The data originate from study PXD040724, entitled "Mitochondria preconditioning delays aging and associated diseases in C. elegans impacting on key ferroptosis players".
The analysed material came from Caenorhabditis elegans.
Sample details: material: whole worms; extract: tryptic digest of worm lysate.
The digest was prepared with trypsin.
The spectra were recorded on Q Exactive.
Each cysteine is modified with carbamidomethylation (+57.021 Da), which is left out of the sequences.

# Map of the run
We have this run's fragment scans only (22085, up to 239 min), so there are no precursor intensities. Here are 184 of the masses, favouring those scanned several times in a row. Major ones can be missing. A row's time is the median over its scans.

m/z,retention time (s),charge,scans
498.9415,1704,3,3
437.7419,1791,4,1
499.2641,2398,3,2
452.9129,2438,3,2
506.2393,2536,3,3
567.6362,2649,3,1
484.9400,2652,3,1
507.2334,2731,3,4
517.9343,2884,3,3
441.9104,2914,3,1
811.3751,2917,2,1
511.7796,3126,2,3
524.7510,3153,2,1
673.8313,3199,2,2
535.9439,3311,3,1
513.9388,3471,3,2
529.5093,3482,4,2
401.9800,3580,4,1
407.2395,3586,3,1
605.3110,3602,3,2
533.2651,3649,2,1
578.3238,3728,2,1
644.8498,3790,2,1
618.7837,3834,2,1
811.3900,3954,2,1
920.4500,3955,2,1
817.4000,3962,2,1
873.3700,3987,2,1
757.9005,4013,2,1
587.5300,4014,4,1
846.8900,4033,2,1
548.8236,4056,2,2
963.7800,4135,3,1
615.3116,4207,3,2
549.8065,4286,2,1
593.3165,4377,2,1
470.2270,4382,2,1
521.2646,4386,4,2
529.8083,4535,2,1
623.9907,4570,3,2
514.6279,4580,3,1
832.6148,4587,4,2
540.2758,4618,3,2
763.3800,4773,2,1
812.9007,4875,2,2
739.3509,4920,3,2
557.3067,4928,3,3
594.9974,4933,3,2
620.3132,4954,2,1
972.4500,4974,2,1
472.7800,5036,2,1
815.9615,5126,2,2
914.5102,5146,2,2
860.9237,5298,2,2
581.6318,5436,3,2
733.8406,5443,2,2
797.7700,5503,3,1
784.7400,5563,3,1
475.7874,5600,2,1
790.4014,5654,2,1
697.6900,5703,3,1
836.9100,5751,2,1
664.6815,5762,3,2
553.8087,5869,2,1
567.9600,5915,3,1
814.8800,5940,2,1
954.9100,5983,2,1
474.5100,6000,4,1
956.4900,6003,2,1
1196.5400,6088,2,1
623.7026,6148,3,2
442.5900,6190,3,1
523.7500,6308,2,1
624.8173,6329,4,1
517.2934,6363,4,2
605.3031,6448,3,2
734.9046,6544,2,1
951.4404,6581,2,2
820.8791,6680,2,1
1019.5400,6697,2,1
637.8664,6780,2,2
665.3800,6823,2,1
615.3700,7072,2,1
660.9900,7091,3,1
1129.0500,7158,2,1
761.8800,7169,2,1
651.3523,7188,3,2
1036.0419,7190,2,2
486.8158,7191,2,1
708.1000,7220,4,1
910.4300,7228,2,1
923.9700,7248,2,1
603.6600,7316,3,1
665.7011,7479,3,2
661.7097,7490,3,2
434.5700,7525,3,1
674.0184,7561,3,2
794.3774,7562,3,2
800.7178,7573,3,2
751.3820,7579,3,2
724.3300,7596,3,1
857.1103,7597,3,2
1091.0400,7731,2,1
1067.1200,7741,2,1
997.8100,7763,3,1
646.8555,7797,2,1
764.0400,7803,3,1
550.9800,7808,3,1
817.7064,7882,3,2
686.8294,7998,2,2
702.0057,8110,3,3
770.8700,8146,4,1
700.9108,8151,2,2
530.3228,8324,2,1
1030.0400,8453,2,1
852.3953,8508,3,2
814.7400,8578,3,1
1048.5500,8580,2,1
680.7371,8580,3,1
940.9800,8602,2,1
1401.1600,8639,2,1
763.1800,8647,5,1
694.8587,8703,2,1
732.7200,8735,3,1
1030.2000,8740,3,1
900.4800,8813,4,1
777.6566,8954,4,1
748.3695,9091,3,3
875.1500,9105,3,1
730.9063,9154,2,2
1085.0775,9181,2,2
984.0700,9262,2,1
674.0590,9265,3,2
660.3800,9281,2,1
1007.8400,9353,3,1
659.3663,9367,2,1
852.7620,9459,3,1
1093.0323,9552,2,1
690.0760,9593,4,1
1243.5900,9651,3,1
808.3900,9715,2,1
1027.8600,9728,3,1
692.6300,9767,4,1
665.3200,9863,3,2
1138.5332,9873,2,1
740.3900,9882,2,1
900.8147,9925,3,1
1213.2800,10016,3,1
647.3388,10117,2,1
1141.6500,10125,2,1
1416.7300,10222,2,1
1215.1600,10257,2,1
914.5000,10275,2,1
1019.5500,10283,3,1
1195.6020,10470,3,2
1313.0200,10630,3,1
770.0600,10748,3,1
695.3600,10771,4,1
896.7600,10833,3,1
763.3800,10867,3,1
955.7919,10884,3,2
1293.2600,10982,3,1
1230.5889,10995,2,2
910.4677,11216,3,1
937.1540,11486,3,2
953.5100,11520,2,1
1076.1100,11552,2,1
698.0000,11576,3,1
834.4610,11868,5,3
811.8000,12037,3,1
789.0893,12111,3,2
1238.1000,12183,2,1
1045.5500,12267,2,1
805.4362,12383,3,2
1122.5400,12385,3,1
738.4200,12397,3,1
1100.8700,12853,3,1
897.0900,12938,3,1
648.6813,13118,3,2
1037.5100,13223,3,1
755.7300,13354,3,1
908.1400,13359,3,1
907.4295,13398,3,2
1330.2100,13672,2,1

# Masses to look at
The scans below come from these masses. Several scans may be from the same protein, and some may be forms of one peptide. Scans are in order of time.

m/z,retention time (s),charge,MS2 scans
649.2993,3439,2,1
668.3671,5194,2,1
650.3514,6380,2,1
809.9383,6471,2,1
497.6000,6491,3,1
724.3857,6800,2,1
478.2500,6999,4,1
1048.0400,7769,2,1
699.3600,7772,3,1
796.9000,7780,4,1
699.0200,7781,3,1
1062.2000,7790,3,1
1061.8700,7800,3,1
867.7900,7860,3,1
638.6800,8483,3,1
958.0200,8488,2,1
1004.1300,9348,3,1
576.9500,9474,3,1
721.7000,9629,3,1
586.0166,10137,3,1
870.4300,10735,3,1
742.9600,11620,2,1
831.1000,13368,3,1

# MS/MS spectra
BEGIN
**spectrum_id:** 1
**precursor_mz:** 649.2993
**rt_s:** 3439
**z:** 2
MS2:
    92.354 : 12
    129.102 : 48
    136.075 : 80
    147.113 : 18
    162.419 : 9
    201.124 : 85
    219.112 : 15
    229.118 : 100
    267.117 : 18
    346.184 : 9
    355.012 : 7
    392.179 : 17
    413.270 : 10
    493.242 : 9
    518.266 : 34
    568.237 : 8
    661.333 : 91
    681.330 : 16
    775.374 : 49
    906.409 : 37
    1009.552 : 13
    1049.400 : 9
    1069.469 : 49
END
Peak assignments:
y1 +K 147.11
y4 +CSV 493.24
y6 +PA 661.33
y7 +N 775.37
y8 +M 906.41
y9 +Y 1069.47
b2 +VE 229.12
b3 +Y 392.18
y1-H2O 129.10
a2 201.12
Y immonium 136.08
Call: VEYMNPACSVK
Reliability: 0.99
From: Bifunctional L-3-cyanoalanine synthase/cysteine synthase (cysl-2, O45679)

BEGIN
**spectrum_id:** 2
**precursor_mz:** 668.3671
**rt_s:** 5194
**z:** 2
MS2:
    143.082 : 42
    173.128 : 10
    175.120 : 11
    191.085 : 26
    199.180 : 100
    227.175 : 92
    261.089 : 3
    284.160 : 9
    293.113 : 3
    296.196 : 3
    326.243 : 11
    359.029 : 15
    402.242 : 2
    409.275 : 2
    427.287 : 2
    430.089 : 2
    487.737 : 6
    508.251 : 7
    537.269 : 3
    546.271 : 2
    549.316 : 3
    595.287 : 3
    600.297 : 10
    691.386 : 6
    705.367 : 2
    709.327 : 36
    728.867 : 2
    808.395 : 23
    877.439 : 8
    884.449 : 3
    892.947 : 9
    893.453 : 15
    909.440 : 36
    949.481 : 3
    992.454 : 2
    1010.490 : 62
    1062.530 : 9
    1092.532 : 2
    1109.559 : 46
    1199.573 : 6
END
Peak assignments:
y1 +R 175.12
y4 +FGE 508.25
y5 +S 595.29
y6 +N 709.33
y7 +V 808.40
y8 +T 909.44
y9 +T 1010.49
y10 +V 1109.56
b2 +LI 227.18
b3 +V 326.24
b4 +T 427.29
y10-NH3 1092.53
a2 199.18
Call: LIVTTVNSFGER
Reliability: 0.99
From: Bifunctional L-3-cyanoalanine synthase/cysteine synthase (cysl-2, O45679)

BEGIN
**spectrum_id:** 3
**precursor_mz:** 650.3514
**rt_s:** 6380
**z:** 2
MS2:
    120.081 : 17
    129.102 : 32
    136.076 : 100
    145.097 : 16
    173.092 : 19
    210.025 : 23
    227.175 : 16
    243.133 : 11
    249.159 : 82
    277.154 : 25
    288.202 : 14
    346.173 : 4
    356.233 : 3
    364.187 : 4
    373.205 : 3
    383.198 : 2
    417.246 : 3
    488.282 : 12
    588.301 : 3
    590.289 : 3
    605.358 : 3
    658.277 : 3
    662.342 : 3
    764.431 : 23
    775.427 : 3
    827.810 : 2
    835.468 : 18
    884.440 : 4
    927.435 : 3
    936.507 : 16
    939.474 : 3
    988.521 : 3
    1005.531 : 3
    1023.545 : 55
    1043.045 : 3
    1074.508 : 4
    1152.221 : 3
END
Peak assignments:
y2 +LR 288.20
y3 +E 417.25
y4 +A 488.28
y6 +LY 764.43
y7 +A 835.47
y8 +T 936.51
y9 +S 1023.55
b2 +YL 277.15
b3 +S 364.19
y9-H2O 1005.53
b3-H2O 346.17
a2 249.16
internal TA-CO 145.10
internal TA 173.09
internal EL 243.13
internal LSTA 373.21
Y immonium 136.08
Call: YLSTALYAELR
Reliability: 0.99
From: Bifunctional L-3-cyanoalanine synthase/cysteine synthase (cysl-2, O45679)

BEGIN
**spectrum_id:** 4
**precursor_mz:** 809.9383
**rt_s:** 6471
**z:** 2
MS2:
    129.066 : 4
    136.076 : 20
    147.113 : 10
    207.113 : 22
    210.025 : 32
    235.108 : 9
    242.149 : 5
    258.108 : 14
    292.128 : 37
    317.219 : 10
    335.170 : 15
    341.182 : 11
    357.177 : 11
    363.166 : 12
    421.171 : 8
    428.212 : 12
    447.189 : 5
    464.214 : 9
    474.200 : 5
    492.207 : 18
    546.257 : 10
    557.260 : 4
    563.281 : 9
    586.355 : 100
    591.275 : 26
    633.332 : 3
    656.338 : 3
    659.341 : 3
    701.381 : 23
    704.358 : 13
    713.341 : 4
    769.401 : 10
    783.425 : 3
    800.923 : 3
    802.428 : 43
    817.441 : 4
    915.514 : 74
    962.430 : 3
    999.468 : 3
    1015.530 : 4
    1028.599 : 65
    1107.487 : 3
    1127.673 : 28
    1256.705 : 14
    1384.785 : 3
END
Peak assignments:
y1 +K 147.11
y3 +AV 317.22
y6 +PAT 586.36
y7 +D 701.38
y8 +T 802.43
y9 +L 915.51
y10 +I 1028.60
y11 +V 1127.67
y12 +E 1256.71
b2 +AY 235.11
b3 +G 292.13
b4 +A 363.17
b5 +E 492.21
b6 +V 591.28
b7 +I 704.36
b8 +L 817.44
b5-H2O 474.20
a2 207.11
a4 335.17
a5 464.21
a6 563.28
parent-H2O^2 800.92
internal GA 129.07
internal GAE 258.11
internal PATA 341.18
internal GAEV 357.18
internal YGAE 421.17
Y immonium 136.08
Call: AYGAEVILTDPATAVK
Reliability: 0.99
From: Bifunctional L-3-cyanoalanine synthase/cysteine synthase (cysl-2, O45679)

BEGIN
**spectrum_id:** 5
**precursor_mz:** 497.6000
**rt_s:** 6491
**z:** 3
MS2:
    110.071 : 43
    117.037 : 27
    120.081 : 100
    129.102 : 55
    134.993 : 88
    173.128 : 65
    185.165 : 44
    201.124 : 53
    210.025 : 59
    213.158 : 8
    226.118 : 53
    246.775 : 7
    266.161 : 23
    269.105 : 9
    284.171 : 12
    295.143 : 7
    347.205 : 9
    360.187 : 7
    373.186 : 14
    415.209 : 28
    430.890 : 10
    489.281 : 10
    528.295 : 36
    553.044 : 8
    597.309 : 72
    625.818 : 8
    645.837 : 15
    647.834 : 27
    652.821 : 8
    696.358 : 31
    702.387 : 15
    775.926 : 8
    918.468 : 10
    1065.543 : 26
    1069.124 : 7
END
Peak assignments:
y2 +HK 284.17
y3 +M 415.21
y4 +L 528.30
y7 +YNI 918.47
y8 +F 1065.54
y9^2 +Q 597.31
y10^2 +P 645.84
y10^3 430.89
b2 +LS 201.12
y1-H2O 129.10
y2-H2O 266.16
a2 173.13
internal PQ 226.12
internal MH 269.11
internal PQF 373.19
H immonium 110.07
F immonium 120.08
Call: LSPQFYNILMHK
Reliability: 0.99
From: EF-hand domain-containing protein (CELE_M04F3.4, Q95Y96)

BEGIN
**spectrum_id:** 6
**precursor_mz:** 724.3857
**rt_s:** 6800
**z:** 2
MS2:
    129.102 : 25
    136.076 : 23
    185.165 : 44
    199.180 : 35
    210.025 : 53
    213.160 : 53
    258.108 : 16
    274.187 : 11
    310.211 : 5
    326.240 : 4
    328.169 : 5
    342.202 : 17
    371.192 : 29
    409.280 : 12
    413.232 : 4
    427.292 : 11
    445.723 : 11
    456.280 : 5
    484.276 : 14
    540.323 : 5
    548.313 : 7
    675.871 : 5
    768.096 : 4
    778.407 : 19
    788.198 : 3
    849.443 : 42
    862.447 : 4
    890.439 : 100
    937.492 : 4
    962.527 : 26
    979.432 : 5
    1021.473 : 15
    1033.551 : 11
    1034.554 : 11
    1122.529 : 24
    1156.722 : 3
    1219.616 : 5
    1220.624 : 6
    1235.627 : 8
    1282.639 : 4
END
Peak assignments:
y8 890.44
y8^2 445.72
y9 +M 1021.47
y10 +T 1122.53
b2 +VI 213.16
b3 +L 326.24
b4 +T 427.29
b4-H2O 409.28
b5-H2O 540.32
a2 185.17
Call: VILTMPASMSIER
Reliability: 0.90
From: Bifunctional L-3-cyanoalanine synthase/cysteine synthase (cysl-2, O45679)
Likely also present: LLDAAIATEPLYR [z=2] - b3 342.20, b5 484.28, y6 778.41, y7 849.44, y8 962.53

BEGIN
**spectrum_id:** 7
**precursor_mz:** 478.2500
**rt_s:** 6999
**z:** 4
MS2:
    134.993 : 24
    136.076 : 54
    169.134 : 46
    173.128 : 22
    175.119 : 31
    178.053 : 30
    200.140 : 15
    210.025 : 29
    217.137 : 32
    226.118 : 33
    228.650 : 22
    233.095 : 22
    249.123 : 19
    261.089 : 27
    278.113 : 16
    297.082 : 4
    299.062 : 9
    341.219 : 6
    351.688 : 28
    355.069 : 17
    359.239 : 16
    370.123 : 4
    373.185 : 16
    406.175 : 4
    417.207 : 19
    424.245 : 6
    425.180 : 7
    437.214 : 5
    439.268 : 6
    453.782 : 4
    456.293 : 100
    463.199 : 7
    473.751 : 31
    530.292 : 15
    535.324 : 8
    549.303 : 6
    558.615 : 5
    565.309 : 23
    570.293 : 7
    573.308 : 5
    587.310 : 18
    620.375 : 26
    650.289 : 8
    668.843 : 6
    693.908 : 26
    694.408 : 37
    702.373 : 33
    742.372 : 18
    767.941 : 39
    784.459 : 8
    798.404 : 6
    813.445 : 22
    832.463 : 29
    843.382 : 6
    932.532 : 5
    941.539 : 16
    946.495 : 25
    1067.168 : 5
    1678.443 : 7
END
Peak assignments:
y1 +R 175.12
y3 +FD 437.21
y4 +K 565.31
y5 +H 702.37
y5^2 351.69
y6^2 +M 417.21
y7 +L 946.50
y7^2 473.75
y8^2 +I 530.29
y9^2 +N 587.31
y10^2 +Y 668.84
y11^2 +F 742.37
y13^3 +PQ 570.29
b5 573.31
a2 173.13
internal NIL 341.22
internal PQF 373.19
internal FYN 425.18
internal PQFYN 650.29
Y immonium 136.08
Call: LSPQFYNILMHKFDR as its M+1 isotope
Reliability: 0.98
From: EF-hand domain-containing protein (CELE_M04F3.4, Q95Y96)

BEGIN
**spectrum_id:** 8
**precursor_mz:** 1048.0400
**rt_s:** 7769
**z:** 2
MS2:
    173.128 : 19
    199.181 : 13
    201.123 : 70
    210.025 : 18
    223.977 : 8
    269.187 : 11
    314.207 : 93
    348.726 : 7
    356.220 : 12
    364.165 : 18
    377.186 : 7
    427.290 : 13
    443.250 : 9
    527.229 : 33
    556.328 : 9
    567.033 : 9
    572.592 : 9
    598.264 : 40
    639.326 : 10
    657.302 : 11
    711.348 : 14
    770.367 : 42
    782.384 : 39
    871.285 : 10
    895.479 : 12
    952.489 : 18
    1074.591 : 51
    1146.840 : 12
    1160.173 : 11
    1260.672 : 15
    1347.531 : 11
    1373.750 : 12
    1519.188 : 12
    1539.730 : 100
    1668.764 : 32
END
Peak assignments:
y3 +CGK 364.17
y4 +Y 527.23
y5 +A 598.26
y6 +L 711.35
y7 +A 782.38
y8 +I 895.48
y9 +G 952.49
y15 1539.73
y15^2 770.37
y16 +E 1668.76
b2 +TV 201.12
b3 +L 314.21
b4 +I 427.29
b5 +E 556.33
a2 173.13
internal LIE 356.22
Call: TVLIEPTSGNMGIALAYCGK
Reliability: 0.90
From: Bifunctional L-3-cyanoalanine synthase/cysteine synthase (cysl-2, O45679)

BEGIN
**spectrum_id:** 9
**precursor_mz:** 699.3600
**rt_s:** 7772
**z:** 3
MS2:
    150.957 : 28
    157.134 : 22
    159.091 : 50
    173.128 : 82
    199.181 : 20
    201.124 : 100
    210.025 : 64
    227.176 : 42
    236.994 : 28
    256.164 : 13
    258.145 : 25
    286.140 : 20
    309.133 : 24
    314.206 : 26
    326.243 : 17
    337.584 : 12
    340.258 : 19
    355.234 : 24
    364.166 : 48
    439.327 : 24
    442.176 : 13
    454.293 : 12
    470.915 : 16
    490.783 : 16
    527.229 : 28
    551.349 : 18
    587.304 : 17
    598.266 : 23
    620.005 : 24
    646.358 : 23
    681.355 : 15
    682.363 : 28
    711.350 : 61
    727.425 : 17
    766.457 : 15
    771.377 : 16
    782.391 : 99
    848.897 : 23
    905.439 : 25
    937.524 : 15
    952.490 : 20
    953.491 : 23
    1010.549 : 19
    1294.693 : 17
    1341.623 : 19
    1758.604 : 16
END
Peak assignments:
y3 +CGK 364.17
y4 +Y 527.23
y5 +A 598.27
y6 +L 711.35
y7 +A 782.39
y9 +GI 952.49
y13 1341.62
b2 +TV 201.12
b3 +L 314.21
a2 173.13
internal ALA 256.16
internal PTS 286.14
internal VLI 326.24
internal GIAL 355.23
y9 iso1 953.49
Call: TVLIEPTSGNMGIALAYCGK as its M+1 isotope
Reliability: 0.90
From: Bifunctional L-3-cyanoalanine synthase/cysteine synthase (cysl-2, O45679)

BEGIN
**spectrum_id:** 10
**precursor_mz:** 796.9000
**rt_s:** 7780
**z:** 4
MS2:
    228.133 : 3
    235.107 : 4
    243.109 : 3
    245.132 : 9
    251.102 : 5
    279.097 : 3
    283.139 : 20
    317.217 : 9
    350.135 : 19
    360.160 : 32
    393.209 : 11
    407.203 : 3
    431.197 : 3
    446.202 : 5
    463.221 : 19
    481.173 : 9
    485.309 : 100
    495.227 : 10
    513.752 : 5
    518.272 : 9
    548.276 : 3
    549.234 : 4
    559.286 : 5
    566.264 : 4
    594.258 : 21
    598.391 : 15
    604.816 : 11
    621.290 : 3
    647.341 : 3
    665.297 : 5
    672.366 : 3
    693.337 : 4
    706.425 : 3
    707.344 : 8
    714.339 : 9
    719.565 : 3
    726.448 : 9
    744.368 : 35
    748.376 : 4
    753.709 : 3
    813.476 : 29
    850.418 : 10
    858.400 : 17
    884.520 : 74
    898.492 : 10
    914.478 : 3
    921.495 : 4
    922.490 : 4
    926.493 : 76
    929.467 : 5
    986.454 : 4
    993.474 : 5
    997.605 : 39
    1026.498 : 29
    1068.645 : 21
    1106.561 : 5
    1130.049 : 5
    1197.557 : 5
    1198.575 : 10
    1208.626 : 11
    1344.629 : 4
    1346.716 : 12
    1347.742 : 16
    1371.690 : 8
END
Peak assignments:
y4 518.27
y6 +PE 744.37
y7 +N 858.40
y9 +PA 1026.50
y9^2 513.75
y11 +GN 1197.56
y12 +F 1344.63
y15^2 +LNQ 850.42
b6 714.34
b7^2 +V 407.20
b8 +I 926.49
b11 +PNA 1208.63
b11^2 604.82
b12 +Y 1371.69
a8 898.49
internal PNA 283.14
internal PNAY 446.20
internal PNAYI 559.29
internal PNAYIL 672.37
Call: AEELRDVIPNAYILNQFGNPANPEAHYK as its M+1 isotope
Reliability: 0.60
Also possible: AEELRDVIPNAYILN(+0.98)QFGNPANPEAHYK [0.20]; AEELRDVIPNAYILNQ(+0.98)FGNPANPEAHYK [0.05]
From: Bifunctional L-3-cyanoalanine synthase/cysteine synthase (cysl-2, O45679)

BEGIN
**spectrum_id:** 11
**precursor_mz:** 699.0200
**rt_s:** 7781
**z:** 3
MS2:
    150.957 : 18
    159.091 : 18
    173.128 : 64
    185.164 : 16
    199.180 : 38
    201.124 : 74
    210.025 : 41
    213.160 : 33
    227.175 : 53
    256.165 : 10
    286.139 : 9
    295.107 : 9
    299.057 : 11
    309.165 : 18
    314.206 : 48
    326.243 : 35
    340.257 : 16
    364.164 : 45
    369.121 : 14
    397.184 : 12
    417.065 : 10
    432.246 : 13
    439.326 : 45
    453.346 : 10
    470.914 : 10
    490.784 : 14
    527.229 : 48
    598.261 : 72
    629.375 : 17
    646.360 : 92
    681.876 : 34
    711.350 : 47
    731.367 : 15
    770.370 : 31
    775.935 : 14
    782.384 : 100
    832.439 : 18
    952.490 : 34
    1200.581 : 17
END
Same neutral mass as scan 8, in a different charge state and at about the same time. Recurring here: that scan's b3, y3, y4, y5, y6, y7, y9 and y15^2.
Peak assignments:
y3 +CGK 364.16
y4 +Y 527.23
y5 +A 598.26
y6 +L 711.35
y7 +A 782.38
y9 +GI 952.49
y15^2 770.37
b2 +TV 201.12
b3 +L 314.21
b12 1200.58
a2 173.13
internal VL-CO 185.16
internal LI-CO 199.18
internal VL 213.16
internal LI 227.18
internal ALA 256.17
internal PTS 286.14
internal VLI 326.24
Call: TVLIEPTSGNMGIALAYCGK
Reliability: 0.99
From: Bifunctional L-3-cyanoalanine synthase/cysteine synthase (cysl-2, O45679)

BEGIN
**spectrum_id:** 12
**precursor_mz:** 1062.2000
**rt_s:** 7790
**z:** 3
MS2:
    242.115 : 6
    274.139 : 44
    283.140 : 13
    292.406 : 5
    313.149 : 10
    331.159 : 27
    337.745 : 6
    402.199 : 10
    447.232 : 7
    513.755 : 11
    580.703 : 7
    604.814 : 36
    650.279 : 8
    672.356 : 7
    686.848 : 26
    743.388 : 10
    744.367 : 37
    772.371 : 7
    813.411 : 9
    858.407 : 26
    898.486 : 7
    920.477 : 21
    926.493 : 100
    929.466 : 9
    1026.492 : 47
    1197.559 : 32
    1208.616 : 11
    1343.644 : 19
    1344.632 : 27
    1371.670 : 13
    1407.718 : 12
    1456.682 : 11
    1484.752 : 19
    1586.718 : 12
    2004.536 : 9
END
Peak assignments:
y3 +HYK 447.23
y6 +PEA 744.37
y7 +N 858.41
y8 +A 929.47
y9 +P 1026.49
y9^2 513.76
y11 +GN 1197.56
y12 +F 1344.63
y14 +NQ 1586.72
b7 813.41
b8 +I 926.49
b11 +PNA 1208.62
b11^2 604.81
b12 +Y 1371.67
b13 +I 1484.75
b16^2 +LNQ 920.48
internal PNA 283.14
Call: AEELRDVIPNAYILNQFGNPANPEAHYK as its M+1 isotope
Reliability: 0.90
From: Bifunctional L-3-cyanoalanine synthase/cysteine synthase (cysl-2, O45679)

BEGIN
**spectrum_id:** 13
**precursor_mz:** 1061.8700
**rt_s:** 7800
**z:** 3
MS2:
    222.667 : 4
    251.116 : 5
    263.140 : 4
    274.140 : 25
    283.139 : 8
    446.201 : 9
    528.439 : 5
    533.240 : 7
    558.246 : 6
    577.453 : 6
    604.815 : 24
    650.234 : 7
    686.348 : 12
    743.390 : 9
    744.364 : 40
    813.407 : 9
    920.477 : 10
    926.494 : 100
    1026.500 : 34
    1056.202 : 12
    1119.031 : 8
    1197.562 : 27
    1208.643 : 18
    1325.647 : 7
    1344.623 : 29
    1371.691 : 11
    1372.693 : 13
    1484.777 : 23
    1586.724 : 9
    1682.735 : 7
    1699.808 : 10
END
Peak assignments:
y6 744.36
y9 +PAN 1026.50
y11 +GN 1197.56
y12 +F 1344.62
y14 +NQ 1586.72
y15 +L 1699.81
b7 813.41
b8 +I 926.49
b11 +PNA 1208.64
b11^2 604.82
b12 +Y 1371.69
b12^2 686.35
b13 +I 1484.78
b16^2 +LNQ 920.48
parent-NH3^3 1056.20
internal PNA 283.14
internal PNAY 446.20
b12 iso1 1372.69
Call: AEELRDVIPNAYILNQFGNPANPEAHYK
Reliability: 0.90
From: Bifunctional L-3-cyanoalanine synthase/cysteine synthase (cysl-2, O45679)

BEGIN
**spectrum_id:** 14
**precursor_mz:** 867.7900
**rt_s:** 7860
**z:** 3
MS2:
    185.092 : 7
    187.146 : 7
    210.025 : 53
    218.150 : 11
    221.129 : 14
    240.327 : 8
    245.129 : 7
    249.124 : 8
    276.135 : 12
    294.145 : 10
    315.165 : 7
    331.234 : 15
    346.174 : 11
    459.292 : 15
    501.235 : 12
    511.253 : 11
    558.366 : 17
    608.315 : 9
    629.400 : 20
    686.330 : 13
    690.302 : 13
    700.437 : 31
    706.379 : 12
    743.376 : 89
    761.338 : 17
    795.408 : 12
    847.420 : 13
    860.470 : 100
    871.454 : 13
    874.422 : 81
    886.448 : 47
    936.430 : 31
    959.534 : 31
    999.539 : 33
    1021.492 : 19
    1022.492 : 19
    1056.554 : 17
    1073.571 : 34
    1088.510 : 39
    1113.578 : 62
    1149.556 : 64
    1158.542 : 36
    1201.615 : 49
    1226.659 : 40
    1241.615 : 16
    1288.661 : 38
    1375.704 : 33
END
Peak assignments:
y2 +AK 218.15
y3 +L 331.23
y4 +Q 459.29
y5 +V 558.37
y6 +A 629.40
y7 +A 700.44
y8 +C 860.47
y9 +V 959.53
y10 +N 1073.57
y12 +GA 1201.62
y13 +S 1288.66
y14 +S 1375.70
b6 686.33
b8 +SI 886.45
b9 +L 999.54
b10 +G 1056.55
b11 +G 1113.58
b12 +I 1226.66
b18^2 871.45
b21^2 +CAA 1022.49
internal GGIS 315.17
Call: KLADEESILGGISSGANVCAAVQLAK
Reliability: 0.99
From: Bifunctional L-3-cyanoalanine synthase/cysteine synthase (cysl-2, O45679)

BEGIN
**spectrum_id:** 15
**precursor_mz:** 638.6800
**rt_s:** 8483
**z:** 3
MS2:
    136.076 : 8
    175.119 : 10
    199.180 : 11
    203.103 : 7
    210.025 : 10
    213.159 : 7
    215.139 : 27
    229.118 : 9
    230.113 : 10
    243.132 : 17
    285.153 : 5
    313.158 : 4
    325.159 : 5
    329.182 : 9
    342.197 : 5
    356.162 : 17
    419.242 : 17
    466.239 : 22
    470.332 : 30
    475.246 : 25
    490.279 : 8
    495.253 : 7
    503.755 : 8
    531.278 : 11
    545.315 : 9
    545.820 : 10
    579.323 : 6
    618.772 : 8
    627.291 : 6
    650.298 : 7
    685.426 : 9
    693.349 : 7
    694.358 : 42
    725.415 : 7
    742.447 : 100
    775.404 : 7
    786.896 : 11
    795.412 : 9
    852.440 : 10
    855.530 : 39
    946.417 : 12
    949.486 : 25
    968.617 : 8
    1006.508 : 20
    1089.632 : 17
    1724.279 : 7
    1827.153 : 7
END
Peak assignments:
y4 470.33
y6 +NT 685.43
y7 +G 742.45
y8 +I 855.53
y9 +L 968.62
b2 +EL 243.13
b9 946.42
y7-NH3 725.42
b3-H2O 356.16
a2 215.14
internal IGN 285.15
Call: ELMVETGGELIGNTPLLK
Reliability: 0.90
From: Bifunctional L-3-cyanoalanine synthase/cysteine synthase (cysl-2, O45679)

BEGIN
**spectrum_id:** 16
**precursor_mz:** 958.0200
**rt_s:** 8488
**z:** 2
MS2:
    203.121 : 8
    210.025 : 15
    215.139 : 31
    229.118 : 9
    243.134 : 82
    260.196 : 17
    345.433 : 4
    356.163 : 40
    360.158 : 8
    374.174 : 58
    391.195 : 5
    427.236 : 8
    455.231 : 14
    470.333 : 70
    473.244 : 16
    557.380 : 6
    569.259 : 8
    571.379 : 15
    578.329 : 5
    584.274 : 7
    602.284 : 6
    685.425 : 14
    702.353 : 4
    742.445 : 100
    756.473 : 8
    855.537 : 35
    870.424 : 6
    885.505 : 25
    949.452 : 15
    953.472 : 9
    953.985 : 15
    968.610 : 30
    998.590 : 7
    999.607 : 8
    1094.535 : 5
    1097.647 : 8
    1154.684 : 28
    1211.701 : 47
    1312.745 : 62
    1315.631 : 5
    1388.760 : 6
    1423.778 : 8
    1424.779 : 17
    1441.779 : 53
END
Peak assignments:
y2 +LK 260.20
y4 +PL 470.33
y5 +T 571.38
y6 +N 685.43
y7 +G 742.45
y8 +I 855.54
y9 +L 968.61
y10 +E 1097.65
y11 +G 1154.68
y12 +G 1211.70
y13 +T 1312.75
y14 +E 1441.78
b2 +EL 243.13
b3 +M 374.17
b4 +V 473.24
b5 +E 602.28
y14-H2O 1423.78
y14-NH3 1424.78
b3-H2O 356.16
b4-H2O 455.23
b5-H2O 584.27
a2 215.14
internal VE 229.12
internal MVE 360.16
Call: ELMVETGGELIGNTPLLK as its M+1 isotope
Reliability: 0.99
From: Bifunctional L-3-cyanoalanine synthase/cysteine synthase (cysl-2, O45679)

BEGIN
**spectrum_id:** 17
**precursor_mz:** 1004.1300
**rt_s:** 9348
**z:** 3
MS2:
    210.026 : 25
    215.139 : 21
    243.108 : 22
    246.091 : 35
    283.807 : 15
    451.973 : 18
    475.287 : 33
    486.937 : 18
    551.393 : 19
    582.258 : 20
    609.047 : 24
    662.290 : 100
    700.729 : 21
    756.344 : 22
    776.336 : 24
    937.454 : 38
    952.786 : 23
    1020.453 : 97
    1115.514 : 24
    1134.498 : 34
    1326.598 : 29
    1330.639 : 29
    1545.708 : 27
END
Peak assignments:
y5 662.29
y6 +N 776.34
y8 +PF 1020.45
y9 +N 1134.50
b13 1330.64
Call: SGQISSDELQTALSNGTWNPFNPETCR as its M+1 isotope
Reliability: 0.40
Also possible: SGQISSDELQTALSN(+0.98)GTWNPFNPETCR [0.15]; other [0.45]
From: EF-hand domain-containing protein (CELE_M04F3.4, Q95Y96), if the peptide is right

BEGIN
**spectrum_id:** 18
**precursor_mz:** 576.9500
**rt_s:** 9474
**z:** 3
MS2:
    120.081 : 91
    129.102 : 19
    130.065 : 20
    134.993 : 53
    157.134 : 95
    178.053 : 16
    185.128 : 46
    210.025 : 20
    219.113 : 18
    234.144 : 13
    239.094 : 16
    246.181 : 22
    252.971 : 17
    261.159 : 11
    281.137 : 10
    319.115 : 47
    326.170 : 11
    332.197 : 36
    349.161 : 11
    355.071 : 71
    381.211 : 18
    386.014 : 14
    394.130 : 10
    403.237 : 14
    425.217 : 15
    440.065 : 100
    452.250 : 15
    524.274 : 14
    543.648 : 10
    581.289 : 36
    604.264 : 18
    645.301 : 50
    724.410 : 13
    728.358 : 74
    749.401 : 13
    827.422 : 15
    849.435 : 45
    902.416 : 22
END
Peak assignments:
y2 +SK 234.14
y3 +F 381.21
y4 +A 452.25
y5 +E 581.29
y6 +F 728.36
y7 +V 827.42
b6 645.30
b8 +WA 902.42
y1-H2O 129.10
F immonium 120.08
Call: KGNDVMWAVFEAFSK
Reliability: 0.99
From: Golgi phosphoprotein 3 homolog sauron (CELE_Y47G6A.18, Q9N3S8)

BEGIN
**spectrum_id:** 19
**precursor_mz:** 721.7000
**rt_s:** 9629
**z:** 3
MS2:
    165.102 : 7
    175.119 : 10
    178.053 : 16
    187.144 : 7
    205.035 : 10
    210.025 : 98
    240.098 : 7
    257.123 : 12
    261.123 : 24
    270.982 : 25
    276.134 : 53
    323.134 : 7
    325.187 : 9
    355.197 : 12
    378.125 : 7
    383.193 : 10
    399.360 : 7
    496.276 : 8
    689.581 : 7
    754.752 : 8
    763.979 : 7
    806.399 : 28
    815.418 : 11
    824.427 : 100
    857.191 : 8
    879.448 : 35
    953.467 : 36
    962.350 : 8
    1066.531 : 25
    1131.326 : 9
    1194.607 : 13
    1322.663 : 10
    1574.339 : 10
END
Peak assignments:
y1 +R 175.12
y7 806.40
y8 +F 953.47
y10 +QI 1194.61
y11 +Q 1322.66
b2 +(+42.01)-AF 261.12
y14-NH3^2 815.42
y15-NH3^2 879.45
internal PNL 325.19
Call: (+42.01)-AFQQPNLQQIFSSVDKDR
Reliability: 0.90
From: EF-hand domain-containing protein (CELE_M04F3.4, Q95Y96)

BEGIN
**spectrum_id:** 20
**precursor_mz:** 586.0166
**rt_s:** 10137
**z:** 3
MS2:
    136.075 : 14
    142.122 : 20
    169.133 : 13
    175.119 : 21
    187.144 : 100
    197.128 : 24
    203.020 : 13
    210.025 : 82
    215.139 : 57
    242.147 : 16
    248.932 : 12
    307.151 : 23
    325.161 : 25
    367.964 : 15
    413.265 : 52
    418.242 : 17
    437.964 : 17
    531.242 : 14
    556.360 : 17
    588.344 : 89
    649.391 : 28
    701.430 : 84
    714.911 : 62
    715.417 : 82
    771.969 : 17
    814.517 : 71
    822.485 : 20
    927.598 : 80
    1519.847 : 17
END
Peak assignments:
y1 +R 175.12
y3 +KD 418.24
y5 +GL 588.34
y6 +L 701.43
y7 +L 814.52
y8 +L 927.60
y11^2 +EQI 649.39
y12^2 +M 714.91
b2 +LT 215.14
b2-H2O 197.13
a2 187.14
internal QI 242.15
y12^2 iso1 715.42
Call: LTLMEQILLLGLKDR
Reliability: 0.99
From: Golgi phosphoprotein 3 homolog sauron (CELE_Y47G6A.18, Q9N3S8)

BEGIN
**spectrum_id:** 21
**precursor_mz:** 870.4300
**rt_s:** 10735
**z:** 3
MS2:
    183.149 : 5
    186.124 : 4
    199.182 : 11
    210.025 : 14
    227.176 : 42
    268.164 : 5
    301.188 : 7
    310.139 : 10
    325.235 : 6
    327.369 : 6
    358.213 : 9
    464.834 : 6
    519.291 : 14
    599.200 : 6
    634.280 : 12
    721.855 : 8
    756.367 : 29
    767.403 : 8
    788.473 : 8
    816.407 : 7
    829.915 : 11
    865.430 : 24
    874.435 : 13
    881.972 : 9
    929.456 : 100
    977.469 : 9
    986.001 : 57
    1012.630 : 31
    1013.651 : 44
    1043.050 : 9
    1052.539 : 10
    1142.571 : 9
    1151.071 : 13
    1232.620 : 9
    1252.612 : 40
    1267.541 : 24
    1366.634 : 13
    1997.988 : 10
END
Peak assignments:
y3 +FSG 310.14
b11 1232.62
b14^2 +HAA 756.37
b15^2 +F 829.92
b16^2 +A 865.43
b17^2 +Q 929.46
b18^2 +I 986.00
b18-NH3^2 977.47
Call: RVCFISSPDVAHAAFAQIISEFSG
Reliability: 0.90
From: Trehalose-phosphatase (gob-1, Q9XTQ5)

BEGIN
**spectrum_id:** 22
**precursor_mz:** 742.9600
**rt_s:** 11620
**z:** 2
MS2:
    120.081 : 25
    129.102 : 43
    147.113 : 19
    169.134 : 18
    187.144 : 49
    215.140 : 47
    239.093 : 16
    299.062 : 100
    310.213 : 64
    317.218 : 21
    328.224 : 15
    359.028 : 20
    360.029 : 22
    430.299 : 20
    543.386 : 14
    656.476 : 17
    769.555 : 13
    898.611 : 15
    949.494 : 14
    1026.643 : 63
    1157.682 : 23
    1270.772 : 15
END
Relative to scan 20, the neutral mass is about 271.12 Da lighter. The peaks in common include that scan's b2. Moved by the same mass: that scan's y5 to 317.22 (y3 here), y6 to 430.30 (y4 here), y7 to 543.39 (y5 here), y8 to 656.48 (y6 here).
Peak assignments:
y1 +K 147.11
y3 +GL 317.22
y4 +L 430.30
y5 +L 543.39
y6 +L 656.48
y7 +I 769.56
y9 +EQ 1026.64
y10 +M 1157.68
y11 +L 1270.77
b2 +LT 215.14
b3 +L 328.22
y1-H2O 129.10
b3-H2O 310.21
a2 187.14
Call: LTLMEQILLLGLK
Reliability: 0.99
From: Golgi phosphoprotein 3 homolog sauron (CELE_Y47G6A.18, Q9N3S8)

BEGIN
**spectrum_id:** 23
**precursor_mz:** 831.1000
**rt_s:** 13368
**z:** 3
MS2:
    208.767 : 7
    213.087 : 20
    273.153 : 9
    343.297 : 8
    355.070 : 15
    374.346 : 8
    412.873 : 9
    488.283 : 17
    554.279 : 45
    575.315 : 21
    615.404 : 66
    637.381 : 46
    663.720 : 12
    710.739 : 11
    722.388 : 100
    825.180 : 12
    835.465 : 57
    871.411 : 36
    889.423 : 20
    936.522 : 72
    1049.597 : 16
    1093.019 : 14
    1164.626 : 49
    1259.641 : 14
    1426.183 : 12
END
Peak assignments:
y4 488.28
y5 +S 575.32
y6 +F 722.39
y7 +L 835.47
y8 +T 936.52
y9 +L 1049.60
y10 +D 1164.63
b9 889.42
b9-H2O 871.41
internal PD 213.09
internal PDILD 554.28
Call: IQGMGTGMIPDILDLTLFSEALR
Reliability: 0.90
From: Bifunctional L-3-cyanoalanine synthase/cysteine synthase (cysl-2, O45679)

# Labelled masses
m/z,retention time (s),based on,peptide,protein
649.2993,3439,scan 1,VEYMNPACSVK,cysl-2
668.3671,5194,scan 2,LIVTTVNSFGER,cysl-2
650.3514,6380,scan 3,YLSTALYAELR,cysl-2
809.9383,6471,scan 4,AYGAEVILTDPATAVK,cysl-2
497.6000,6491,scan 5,LSPQFYNILMHK,EF-hand domain-containing protein (Q95Y96)
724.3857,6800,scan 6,VILTMPASMSIER,cysl-2
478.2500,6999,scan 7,LSPQFYNILMHKFDR as its M+1 isotope,EF-hand domain-containing protein (Q95Y96)
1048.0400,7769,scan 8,TVLIEPTSGNMGIALAYCGK,cysl-2
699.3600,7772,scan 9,TVLIEPTSGNMGIALAYCGK as its M+1 isotope,cysl-2
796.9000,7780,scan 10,AEELRDVIPNAYILNQFGNPANPEAHYK as its M+1 isotope (uncertain),cysl-2
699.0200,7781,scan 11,TVLIEPTSGNMGIALAYCGK,cysl-2
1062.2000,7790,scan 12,AEELRDVIPNAYILNQFGNPANPEAHYK as its M+1 isotope,cysl-2
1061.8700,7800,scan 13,AEELRDVIPNAYILNQFGNPANPEAHYK,cysl-2
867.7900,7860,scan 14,KLADEESILGGISSGANVCAAVQLAK,cysl-2
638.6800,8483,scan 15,ELMVETGGELIGNTPLLK,cysl-2
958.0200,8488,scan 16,ELMVETGGELIGNTPLLK as its M+1 isotope,cysl-2
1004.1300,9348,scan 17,SGQISSDELQTALSNGTWNPFNPETCR as its M+1 isotope (only a guess),"EF-hand domain-containing protein (Q95Y96), if the peptide is right"
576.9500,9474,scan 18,KGNDVMWAVFEAFSK,Golgi phosphoprotein 3 homolog sauron (Q9N3S8)
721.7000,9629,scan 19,(+42.01)-AFQQPNLQQIFSSVDKDR,EF-hand domain-containing protein (Q95Y96)
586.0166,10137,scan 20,LTLMEQILLLGLKDR,Golgi phosphoprotein 3 homolog sauron (Q9N3S8)
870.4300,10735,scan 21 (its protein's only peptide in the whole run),RVCFISSPDVAHAAFAQIISEFSG,gob-1 (rests on one peptide)
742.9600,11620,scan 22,LTLMEQILLLGLK,Golgi phosphoprotein 3 homolog sauron (Q9N3S8)
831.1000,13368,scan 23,IQGMGTGMIPDILDLTLFSEALR,cysl-2

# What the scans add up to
- Scans 1, 2, 3, 4, 6, 8, 9, 10, 11, 12, 13, 14, 15, 16 and 23: 10 peptides of Bifunctional L-3-cyanoalanine synthase/cysteine synthase (cysl-2, O45679). These scans cover residues 4-21, 37-47, 69-88, 94-106, 112-127, 133-160, 224-246, 258-283 and 291-313 of its 337 residues.
- Scans 5, 7 and 19: 3 peptides of EF-hand domain-containing protein (CELE_M04F3.4, Q95Y96). These scans cover residues 2-19 and 106-120 of its 172 residues. Scan 17 may belong here too.
- Scans 18, 20 and 22: 3 peptides of Golgi phosphoprotein 3 homolog sauron (CELE_Y47G6A.18, Q9N3S8). These scans cover residues 43-57 and 266-280 of its 280 residues.